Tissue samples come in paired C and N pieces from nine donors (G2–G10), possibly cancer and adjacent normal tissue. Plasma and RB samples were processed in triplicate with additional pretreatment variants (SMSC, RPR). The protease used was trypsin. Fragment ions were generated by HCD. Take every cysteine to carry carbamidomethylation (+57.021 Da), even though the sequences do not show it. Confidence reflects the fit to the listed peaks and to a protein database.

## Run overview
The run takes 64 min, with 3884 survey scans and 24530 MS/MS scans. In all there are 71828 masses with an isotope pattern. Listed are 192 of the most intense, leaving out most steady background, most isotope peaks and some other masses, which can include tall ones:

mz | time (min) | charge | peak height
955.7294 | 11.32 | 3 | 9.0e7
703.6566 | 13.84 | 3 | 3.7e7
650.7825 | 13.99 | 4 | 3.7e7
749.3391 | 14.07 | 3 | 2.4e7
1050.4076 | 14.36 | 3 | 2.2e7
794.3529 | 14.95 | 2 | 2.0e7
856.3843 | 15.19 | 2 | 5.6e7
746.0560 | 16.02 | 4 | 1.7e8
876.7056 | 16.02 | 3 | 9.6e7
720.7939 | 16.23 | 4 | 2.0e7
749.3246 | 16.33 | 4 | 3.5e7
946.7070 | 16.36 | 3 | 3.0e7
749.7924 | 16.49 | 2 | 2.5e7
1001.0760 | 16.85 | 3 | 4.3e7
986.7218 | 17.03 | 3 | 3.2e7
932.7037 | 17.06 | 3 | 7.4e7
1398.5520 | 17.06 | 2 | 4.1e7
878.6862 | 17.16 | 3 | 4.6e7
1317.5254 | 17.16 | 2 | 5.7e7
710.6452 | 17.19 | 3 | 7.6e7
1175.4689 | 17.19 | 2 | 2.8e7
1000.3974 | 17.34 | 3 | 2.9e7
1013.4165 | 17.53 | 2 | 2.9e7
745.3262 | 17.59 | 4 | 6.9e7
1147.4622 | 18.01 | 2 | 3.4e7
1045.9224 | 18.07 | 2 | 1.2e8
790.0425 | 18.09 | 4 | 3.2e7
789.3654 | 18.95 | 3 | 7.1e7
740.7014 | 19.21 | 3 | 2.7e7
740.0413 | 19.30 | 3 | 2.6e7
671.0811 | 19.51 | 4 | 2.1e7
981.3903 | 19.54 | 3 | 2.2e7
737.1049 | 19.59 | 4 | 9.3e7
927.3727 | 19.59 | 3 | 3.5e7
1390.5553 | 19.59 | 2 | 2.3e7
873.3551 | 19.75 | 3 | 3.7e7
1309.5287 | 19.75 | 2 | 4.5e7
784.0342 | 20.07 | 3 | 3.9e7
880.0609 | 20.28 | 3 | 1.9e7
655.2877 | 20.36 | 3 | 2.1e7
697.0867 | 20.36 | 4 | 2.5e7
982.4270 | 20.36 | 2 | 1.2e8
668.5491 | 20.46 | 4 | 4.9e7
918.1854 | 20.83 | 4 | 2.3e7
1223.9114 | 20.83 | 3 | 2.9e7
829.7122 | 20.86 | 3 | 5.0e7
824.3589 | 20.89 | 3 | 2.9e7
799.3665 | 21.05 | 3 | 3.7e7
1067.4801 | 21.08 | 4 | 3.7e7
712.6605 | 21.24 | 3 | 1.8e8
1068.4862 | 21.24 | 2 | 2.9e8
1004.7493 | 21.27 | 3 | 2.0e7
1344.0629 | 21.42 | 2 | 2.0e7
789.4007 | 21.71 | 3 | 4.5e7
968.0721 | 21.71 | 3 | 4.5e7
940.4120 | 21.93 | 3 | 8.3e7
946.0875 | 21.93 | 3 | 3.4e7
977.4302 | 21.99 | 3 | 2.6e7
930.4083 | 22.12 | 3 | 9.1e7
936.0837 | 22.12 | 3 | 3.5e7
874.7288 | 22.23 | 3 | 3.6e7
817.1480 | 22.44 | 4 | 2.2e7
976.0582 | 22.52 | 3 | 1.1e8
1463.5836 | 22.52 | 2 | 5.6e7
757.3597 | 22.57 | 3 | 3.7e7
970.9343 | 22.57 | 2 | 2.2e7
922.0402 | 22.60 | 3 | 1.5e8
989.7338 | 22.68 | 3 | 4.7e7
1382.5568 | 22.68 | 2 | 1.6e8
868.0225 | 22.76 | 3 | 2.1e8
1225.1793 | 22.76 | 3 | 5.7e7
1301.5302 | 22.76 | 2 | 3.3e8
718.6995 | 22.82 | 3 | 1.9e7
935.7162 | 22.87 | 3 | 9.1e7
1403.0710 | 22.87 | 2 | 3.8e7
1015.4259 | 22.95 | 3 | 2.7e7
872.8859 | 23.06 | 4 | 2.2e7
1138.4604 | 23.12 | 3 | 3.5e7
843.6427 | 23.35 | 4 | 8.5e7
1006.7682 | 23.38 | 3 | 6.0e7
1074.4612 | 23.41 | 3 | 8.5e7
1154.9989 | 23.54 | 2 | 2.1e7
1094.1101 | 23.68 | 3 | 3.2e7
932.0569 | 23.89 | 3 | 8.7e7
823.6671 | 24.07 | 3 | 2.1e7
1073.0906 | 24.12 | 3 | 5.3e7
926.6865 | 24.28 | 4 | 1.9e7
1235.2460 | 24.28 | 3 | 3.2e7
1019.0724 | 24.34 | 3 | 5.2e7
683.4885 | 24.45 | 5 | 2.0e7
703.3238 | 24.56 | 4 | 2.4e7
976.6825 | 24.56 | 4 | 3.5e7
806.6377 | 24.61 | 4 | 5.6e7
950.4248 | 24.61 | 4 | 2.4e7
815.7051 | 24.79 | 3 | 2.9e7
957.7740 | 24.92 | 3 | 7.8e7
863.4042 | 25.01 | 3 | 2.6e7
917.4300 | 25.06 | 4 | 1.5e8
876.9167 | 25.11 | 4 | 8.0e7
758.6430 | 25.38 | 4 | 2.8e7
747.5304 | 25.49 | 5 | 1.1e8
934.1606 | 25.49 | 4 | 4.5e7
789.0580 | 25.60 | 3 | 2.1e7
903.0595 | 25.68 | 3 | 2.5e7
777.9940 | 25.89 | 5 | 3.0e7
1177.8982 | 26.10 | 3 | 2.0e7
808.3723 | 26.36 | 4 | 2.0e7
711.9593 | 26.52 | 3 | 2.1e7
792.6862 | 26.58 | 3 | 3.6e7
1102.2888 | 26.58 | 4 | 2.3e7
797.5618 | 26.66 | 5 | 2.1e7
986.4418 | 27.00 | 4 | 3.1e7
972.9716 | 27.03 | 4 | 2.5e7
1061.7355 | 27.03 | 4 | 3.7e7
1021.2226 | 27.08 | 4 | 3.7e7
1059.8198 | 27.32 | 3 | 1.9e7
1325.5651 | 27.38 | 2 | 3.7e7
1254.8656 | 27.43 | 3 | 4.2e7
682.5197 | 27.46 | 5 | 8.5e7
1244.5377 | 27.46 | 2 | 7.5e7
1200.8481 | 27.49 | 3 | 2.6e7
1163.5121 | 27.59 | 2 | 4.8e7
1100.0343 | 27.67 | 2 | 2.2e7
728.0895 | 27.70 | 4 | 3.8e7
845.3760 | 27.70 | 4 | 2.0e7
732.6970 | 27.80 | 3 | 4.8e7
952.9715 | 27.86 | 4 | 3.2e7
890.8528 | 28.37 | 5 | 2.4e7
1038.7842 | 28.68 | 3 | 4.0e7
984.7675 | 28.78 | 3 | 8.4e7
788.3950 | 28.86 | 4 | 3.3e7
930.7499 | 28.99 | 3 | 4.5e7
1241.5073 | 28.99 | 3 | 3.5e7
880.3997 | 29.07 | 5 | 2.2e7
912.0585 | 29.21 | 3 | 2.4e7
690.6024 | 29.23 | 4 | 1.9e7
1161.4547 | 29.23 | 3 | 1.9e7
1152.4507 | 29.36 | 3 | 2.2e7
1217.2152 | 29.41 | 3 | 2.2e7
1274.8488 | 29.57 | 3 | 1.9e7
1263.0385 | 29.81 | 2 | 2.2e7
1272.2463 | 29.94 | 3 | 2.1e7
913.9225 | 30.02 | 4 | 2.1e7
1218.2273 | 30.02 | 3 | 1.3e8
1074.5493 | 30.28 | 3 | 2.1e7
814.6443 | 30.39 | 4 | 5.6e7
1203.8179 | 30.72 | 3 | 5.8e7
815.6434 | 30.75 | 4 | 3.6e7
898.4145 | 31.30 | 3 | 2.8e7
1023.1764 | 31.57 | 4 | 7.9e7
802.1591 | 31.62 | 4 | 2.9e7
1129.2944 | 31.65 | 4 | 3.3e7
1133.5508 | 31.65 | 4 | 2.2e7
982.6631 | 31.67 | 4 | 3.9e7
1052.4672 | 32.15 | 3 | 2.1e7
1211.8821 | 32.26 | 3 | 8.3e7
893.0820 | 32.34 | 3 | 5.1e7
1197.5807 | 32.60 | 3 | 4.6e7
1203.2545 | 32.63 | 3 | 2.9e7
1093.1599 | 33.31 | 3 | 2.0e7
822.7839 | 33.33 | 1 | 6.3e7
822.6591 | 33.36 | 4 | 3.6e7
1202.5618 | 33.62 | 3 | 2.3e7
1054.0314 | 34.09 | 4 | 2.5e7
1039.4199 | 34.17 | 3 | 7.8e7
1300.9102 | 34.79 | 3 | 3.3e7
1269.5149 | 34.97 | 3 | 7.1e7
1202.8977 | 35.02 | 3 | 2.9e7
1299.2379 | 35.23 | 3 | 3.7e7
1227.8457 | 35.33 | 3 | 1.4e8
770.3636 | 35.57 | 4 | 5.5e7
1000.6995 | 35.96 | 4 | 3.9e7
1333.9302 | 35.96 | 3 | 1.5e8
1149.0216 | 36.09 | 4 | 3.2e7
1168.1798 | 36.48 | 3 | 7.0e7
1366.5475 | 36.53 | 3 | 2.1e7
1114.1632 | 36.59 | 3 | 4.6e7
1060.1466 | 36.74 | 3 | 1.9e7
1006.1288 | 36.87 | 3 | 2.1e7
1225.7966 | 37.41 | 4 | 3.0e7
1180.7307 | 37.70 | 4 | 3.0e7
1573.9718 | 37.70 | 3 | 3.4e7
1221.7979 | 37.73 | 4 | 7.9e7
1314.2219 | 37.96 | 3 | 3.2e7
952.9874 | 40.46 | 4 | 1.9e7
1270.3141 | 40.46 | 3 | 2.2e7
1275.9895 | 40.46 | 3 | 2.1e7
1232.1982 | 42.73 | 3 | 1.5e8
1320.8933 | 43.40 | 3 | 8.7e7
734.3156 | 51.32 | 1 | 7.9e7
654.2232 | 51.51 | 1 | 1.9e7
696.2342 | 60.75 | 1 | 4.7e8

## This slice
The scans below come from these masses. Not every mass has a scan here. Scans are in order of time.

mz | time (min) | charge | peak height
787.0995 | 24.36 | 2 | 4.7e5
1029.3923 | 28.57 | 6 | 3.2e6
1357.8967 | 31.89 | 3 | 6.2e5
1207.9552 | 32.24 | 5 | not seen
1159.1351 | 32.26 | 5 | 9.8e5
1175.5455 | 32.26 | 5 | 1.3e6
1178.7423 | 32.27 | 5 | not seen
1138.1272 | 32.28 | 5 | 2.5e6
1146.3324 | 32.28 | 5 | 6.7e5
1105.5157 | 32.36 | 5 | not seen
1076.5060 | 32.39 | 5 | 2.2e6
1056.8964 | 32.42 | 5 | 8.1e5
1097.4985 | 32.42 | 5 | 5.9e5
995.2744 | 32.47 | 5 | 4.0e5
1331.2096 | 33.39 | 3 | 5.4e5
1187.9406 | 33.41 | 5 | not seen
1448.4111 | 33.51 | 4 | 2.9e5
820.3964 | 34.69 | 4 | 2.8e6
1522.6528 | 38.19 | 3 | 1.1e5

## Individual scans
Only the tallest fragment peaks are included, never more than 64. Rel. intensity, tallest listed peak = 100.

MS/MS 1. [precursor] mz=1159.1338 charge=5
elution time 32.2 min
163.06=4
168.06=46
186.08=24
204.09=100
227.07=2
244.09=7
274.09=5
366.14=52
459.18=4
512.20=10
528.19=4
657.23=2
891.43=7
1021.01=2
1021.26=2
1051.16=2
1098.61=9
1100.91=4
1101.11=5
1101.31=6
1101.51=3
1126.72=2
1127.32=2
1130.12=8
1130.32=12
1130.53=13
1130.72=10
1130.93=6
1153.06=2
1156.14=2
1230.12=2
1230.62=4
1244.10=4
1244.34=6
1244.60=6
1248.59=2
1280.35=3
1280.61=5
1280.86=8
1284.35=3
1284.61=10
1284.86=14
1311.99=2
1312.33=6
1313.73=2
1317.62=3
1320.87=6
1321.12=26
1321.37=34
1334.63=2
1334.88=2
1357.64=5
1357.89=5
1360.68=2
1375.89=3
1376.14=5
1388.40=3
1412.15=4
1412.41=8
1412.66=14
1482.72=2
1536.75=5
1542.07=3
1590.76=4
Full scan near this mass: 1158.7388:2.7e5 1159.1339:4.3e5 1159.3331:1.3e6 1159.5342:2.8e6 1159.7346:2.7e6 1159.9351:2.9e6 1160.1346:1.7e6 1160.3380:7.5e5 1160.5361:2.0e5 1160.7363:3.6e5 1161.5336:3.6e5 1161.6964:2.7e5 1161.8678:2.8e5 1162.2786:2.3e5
Fragment matches: -
Leading candidate: unidentified

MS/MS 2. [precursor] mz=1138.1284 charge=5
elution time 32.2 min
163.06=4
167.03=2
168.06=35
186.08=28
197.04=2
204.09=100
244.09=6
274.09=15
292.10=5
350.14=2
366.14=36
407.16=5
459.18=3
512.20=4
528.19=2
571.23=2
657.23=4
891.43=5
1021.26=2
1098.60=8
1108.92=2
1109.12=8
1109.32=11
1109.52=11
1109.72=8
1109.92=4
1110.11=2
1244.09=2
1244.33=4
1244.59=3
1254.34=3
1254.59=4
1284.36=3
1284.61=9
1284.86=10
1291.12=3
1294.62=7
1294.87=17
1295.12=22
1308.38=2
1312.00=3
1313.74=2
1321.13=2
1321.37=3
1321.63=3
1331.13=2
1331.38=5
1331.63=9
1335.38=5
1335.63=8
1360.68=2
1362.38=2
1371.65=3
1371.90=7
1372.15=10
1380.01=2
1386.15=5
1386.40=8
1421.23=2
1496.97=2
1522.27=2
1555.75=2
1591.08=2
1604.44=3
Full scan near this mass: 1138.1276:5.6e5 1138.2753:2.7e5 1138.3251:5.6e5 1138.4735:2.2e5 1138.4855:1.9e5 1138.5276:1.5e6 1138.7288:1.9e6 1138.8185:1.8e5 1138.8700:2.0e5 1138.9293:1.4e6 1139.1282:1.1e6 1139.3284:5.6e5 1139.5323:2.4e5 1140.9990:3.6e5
Fragment matches: -
Leading candidate: unidentified

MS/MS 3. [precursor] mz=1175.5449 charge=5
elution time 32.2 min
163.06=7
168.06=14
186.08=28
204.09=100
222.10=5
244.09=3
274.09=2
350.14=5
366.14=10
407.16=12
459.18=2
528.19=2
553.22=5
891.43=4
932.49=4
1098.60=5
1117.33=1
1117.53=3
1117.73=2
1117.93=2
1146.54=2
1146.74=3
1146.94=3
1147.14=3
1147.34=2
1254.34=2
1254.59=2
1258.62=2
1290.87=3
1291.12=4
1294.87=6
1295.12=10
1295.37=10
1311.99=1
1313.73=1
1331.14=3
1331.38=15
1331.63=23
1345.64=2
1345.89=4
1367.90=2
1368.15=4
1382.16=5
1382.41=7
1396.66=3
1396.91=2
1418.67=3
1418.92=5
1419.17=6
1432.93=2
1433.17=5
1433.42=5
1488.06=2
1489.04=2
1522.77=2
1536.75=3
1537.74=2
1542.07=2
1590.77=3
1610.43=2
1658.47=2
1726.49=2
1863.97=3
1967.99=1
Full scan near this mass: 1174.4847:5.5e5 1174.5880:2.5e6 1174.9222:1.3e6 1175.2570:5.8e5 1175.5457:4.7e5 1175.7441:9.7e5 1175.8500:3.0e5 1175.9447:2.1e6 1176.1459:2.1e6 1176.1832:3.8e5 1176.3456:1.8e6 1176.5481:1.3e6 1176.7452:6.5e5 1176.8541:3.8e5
Fragment matches: -
Leading candidate: no peptide assigned

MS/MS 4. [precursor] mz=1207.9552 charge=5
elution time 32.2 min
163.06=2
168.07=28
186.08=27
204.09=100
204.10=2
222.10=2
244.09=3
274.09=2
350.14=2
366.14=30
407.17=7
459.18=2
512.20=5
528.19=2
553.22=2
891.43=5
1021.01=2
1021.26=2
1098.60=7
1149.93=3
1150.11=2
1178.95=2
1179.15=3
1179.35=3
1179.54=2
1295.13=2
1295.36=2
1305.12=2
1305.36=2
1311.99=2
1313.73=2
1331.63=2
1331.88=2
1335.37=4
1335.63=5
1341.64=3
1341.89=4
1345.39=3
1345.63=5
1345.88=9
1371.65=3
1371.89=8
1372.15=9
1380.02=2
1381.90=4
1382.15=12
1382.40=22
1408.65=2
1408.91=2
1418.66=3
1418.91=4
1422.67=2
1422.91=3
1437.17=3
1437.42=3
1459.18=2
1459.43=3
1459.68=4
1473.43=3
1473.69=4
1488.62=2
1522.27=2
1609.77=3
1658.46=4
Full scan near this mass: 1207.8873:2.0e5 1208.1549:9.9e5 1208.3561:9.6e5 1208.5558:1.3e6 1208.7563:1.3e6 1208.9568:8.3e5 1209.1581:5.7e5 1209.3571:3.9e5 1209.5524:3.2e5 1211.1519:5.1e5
Fragment matches: -
Leading candidate: no peptide assigned

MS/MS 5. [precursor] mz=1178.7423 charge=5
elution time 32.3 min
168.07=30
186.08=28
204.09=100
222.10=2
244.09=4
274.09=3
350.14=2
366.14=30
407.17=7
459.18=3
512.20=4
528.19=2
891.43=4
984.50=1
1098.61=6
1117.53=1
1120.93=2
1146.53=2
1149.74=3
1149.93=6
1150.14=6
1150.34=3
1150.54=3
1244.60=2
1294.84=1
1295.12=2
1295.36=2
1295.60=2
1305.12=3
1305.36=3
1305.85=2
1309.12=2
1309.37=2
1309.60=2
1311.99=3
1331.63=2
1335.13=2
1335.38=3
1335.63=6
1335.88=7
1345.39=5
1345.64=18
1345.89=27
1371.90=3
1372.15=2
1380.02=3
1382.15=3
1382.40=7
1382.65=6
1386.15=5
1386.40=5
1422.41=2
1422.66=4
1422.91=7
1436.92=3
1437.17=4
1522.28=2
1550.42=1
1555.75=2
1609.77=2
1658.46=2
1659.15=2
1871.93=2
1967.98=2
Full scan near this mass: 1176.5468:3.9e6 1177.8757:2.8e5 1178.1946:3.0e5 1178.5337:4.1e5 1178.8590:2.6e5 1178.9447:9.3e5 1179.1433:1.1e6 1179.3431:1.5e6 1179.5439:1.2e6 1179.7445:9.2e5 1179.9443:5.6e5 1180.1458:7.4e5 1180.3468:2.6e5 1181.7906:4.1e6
Fragment matches: -
Leading candidate: no confident match

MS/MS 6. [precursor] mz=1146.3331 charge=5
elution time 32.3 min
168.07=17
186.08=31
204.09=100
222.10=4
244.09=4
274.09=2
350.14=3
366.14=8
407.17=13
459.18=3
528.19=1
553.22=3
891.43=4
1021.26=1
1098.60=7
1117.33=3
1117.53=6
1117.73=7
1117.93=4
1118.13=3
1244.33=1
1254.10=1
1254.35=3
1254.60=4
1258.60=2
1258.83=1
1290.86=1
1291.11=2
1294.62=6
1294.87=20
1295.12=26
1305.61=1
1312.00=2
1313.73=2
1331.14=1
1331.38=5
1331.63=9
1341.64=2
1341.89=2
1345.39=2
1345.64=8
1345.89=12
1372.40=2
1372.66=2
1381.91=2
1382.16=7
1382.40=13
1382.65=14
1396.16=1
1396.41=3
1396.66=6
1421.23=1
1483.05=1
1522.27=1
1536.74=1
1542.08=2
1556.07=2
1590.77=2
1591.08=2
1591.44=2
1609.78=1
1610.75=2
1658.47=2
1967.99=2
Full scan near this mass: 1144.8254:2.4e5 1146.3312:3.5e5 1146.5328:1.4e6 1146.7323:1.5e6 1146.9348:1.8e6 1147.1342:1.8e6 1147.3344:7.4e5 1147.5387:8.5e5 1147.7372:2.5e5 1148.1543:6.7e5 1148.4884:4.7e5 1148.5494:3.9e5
Fragment matches: -
Leading candidate: no peptide assigned

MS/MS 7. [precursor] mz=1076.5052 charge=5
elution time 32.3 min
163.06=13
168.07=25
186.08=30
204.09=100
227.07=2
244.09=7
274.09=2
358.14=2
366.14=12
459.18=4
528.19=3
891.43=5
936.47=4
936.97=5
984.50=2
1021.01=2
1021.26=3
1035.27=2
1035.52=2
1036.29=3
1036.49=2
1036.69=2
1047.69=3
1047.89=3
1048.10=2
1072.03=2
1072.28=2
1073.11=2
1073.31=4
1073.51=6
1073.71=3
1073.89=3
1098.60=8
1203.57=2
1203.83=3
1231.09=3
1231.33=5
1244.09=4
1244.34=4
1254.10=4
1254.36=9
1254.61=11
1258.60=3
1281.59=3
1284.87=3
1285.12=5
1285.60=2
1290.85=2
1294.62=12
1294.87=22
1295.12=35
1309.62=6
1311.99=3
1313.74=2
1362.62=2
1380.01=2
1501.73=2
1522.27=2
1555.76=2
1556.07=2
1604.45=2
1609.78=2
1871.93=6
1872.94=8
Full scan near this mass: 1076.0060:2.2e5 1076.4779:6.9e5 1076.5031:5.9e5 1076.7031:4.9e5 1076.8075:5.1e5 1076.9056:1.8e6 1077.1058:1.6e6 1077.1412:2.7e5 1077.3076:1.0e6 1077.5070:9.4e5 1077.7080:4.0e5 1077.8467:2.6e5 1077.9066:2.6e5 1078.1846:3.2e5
Fragment matches: -
Leading candidate: no reliable match

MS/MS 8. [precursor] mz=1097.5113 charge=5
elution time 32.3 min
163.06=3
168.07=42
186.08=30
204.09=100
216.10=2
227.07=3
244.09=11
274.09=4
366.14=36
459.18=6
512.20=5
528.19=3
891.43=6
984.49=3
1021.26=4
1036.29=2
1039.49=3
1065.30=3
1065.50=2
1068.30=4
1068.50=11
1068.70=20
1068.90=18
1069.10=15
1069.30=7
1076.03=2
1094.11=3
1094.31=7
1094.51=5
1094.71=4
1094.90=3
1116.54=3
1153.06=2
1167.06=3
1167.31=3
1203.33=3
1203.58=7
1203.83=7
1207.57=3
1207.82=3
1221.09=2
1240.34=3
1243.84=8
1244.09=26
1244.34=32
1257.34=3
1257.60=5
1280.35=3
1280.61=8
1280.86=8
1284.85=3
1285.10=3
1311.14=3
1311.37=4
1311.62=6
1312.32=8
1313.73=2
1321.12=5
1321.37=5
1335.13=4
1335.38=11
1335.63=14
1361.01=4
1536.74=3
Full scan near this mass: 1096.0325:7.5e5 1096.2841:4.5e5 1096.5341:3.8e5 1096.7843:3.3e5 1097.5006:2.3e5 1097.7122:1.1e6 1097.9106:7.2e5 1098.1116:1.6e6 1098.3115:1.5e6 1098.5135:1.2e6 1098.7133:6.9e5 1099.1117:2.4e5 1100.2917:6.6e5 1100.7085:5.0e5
Fragment matches: -
Leading candidate: not identified

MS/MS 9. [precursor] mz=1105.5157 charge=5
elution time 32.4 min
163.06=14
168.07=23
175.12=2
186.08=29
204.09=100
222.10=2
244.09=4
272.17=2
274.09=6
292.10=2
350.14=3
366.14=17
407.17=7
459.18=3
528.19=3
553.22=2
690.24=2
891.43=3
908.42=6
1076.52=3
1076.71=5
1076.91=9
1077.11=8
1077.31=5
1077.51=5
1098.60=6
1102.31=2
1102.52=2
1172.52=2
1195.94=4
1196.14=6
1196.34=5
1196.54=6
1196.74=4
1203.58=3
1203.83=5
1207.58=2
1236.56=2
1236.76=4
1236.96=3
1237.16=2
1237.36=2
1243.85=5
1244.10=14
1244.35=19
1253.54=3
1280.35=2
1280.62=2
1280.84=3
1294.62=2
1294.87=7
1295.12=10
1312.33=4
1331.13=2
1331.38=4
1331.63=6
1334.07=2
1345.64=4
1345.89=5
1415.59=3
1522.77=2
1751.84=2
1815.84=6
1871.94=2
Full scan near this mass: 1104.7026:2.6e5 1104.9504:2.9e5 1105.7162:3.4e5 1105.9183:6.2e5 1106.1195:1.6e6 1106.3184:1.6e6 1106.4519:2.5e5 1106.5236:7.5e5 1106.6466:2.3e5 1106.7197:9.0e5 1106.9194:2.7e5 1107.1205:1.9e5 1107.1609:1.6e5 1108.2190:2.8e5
Fragment matches: -
Leading candidate: no peptide assigned

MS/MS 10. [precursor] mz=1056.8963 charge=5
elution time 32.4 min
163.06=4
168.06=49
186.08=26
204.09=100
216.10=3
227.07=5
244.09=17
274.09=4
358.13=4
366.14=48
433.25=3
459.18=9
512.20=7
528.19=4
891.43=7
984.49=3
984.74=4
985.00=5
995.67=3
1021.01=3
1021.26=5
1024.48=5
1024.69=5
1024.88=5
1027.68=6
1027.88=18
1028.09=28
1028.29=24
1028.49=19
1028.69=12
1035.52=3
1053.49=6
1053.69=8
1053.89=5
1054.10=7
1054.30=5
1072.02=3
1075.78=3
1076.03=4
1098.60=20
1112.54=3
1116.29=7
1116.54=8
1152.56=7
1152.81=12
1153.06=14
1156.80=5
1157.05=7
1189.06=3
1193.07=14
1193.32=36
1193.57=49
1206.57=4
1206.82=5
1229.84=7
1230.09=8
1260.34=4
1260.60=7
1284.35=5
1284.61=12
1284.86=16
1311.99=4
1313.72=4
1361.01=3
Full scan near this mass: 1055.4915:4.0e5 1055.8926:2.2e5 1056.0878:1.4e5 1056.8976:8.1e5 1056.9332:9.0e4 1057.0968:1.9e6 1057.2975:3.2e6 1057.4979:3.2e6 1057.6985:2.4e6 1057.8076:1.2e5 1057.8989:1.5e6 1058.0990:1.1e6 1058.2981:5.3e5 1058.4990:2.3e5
Fragment matches: -
Leading candidate: no confident match

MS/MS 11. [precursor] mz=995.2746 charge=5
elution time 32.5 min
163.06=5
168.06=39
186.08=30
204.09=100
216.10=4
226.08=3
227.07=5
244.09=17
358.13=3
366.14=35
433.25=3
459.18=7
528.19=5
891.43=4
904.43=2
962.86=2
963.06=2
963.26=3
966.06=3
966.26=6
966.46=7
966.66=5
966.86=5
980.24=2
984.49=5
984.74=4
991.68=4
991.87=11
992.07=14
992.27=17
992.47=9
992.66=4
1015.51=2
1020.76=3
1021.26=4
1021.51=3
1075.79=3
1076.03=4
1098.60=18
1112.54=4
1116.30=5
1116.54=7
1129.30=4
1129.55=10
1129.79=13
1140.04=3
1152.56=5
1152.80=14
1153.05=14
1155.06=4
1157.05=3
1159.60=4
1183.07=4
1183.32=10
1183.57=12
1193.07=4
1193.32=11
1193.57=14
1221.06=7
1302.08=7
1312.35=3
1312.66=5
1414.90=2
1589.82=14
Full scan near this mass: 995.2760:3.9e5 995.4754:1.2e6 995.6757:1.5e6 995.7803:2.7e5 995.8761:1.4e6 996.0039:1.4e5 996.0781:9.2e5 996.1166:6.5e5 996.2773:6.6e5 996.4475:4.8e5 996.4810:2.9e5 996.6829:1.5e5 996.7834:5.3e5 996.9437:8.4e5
Fragment matches: -
Leading candidate: no confident match

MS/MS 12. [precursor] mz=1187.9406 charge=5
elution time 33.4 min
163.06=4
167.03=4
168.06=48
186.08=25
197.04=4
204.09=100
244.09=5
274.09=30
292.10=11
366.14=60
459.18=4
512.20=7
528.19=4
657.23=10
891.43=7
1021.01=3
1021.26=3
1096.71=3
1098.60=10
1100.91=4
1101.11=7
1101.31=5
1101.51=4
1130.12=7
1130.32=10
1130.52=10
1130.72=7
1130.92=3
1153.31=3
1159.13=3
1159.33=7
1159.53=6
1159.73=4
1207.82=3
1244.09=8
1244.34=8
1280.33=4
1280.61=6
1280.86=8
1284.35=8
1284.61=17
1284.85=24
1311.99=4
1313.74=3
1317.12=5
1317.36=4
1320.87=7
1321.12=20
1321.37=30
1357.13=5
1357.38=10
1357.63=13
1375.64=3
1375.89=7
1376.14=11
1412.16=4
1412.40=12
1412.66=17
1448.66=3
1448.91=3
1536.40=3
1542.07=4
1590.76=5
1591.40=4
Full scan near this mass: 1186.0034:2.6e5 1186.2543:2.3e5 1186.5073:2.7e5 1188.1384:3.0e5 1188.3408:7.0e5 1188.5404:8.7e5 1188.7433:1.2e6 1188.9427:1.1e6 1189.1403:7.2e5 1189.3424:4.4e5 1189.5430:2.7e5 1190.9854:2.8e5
Fragment matches: -
Leading candidate: no peptide assigned

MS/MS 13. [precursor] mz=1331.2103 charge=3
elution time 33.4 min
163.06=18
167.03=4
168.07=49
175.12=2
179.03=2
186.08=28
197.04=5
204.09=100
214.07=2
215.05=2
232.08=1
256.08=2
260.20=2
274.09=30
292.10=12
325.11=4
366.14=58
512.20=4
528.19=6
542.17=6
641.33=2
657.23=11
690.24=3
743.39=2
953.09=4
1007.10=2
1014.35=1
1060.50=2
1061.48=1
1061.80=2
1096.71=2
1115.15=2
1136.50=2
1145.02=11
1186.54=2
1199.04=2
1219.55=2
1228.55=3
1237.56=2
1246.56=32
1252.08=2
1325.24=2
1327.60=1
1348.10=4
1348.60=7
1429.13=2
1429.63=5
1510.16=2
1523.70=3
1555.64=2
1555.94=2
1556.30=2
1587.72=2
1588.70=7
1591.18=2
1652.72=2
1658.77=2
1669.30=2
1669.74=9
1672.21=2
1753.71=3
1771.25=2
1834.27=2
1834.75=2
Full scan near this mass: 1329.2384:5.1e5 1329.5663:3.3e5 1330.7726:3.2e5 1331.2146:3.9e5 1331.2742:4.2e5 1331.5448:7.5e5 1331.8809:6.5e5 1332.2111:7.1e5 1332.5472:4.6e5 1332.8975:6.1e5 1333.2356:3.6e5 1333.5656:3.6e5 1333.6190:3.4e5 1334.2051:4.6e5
Fragment matches:
mz,ion
168.07,HexNAc-2H2O
186.08,HexNAc-H2O
204.09,HexNAc
260.20,y2
366.14,HexHexNAc
528.19,Hex2HexNAc
641.33,y5
953.09,Y3^3+
1007.10,Y4^3+
1145.02,Y0^2+
1246.56,Y1^2+
1348.10,Y2^2+
1348.60,Y2^2+ isotope
1429.13,Y3^2+
1429.63,Y3^2+ isotope
1510.16,Y4^2+
1587.72,y13
1591.18,Y5^2+
1658.77,y14
Leading candidate: NTTWQAGHNFYNVDMSYLK with an N-glycan of about 1703 Da, composition not settled
Confidence: 0.90

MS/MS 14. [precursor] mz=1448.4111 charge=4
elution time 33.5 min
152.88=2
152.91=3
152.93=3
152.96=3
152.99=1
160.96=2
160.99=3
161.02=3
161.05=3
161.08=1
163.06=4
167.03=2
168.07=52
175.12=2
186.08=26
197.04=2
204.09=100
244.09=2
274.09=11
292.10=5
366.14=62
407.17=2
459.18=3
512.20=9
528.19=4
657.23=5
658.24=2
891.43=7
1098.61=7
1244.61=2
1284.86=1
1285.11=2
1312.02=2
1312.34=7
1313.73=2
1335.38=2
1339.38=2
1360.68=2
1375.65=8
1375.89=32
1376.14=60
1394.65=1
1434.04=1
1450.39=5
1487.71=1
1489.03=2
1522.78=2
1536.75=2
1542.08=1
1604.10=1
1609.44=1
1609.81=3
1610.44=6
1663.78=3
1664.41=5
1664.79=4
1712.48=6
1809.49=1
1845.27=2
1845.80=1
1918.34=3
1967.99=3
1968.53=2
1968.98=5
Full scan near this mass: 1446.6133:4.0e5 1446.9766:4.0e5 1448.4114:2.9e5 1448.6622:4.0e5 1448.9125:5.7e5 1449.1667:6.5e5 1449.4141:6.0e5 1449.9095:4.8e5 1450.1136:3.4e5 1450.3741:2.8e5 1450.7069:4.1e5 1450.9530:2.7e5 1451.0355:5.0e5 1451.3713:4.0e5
Fragment matches: -
Leading candidate: none found

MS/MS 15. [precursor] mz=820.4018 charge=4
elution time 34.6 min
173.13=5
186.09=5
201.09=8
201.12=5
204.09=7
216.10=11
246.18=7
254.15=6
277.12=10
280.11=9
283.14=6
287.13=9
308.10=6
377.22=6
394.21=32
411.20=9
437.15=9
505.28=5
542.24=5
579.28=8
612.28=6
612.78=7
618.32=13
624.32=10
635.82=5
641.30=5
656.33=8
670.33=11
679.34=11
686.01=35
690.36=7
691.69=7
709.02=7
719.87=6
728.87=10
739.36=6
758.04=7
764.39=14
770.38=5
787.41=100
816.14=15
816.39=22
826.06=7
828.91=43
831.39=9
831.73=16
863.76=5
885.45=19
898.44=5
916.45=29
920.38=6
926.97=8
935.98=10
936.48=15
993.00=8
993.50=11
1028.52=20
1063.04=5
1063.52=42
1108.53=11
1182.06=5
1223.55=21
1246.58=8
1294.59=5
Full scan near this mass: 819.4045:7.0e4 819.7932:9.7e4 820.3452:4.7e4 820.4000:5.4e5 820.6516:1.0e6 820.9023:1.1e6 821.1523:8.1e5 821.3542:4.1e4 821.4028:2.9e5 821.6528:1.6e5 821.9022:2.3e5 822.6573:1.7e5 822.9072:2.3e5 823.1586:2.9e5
Fragment matches:
mz,ion
173.13,a2
186.09,internal NA
201.09,internal AE
201.12,b2
216.10,internal TN
246.18,y2
254.15,b3-H2O
277.12,internal FE
280.11,internal CF-CO
283.14,internal PAN
287.13,internal TNA
308.10,internal CF
377.22,y3
394.21,y7^2+
411.20,internal PANQ
437.15,internal CFE
505.28,y4
542.24,internal PANQM
579.28,b10^2+
612.28,y10^2+
612.78,y10^2+ isotope
624.32,b17^3+
635.82,b11^2+
641.30,internal PANQMV
670.33,b12-H2O^2+
679.34,b12^2+
686.01,b19^3+
690.36,y6
719.87,b13-H2O^2+
728.87,b13^2+
739.36,b20^3+
764.39,b14^2+
770.38,y7-NH3
787.41,y7
816.14,prec-NH3^4+
816.39,prec-NH3^4+ isotope
828.91,b15^2+
831.39,b22^3+
831.73,b22^3+ isotope
885.45,b16^2+
898.44,y8-H2O
916.45,y8
926.97,b17-H2O^2+
935.98,b17^2+
936.48,b17^2+ isotope
993.00,b18^2+
993.50,b18^2+ isotope
1028.52,b19^2+
1063.52,y9
1108.53,b20^2+
1182.06,b21^2+
1223.55,y10
1246.58,b22^2+
1294.59,y11
Leading candidate: ISAEKAYHEQLSVAEITNACFEPANQMVK
Confidence: 0.99

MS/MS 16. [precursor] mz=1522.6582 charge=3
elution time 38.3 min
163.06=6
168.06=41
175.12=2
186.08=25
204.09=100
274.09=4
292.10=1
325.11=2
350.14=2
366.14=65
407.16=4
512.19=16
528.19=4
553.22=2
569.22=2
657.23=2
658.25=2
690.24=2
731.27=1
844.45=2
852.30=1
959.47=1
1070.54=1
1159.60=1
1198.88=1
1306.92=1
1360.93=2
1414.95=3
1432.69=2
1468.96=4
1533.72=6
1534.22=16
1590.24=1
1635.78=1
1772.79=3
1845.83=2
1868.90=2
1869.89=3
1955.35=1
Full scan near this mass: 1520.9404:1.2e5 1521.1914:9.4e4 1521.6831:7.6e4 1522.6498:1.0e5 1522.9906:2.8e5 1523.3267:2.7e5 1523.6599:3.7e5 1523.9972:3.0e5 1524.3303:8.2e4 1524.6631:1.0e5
Fragment matches: -
Leading candidate: none found

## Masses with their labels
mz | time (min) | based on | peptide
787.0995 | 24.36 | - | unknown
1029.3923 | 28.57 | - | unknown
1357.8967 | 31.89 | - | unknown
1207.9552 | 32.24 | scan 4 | unknown
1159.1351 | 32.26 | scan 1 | unknown
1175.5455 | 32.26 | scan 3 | unknown
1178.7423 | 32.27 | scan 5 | unknown
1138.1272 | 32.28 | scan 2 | unknown
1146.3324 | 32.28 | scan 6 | unknown
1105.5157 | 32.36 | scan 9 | unknown
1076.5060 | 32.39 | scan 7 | unknown
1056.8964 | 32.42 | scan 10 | unknown
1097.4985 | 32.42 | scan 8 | unknown
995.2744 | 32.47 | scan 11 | unknown
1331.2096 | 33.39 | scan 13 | NTTWQAGHNFYNVDMSYLK with an N-glycan of about 1703 Da, composition not settled
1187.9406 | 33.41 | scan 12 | unknown
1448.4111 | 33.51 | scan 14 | unknown
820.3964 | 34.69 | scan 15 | ISAEKAYHEQLSVAEITNACFEPANQMVK
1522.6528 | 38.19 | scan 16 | unknown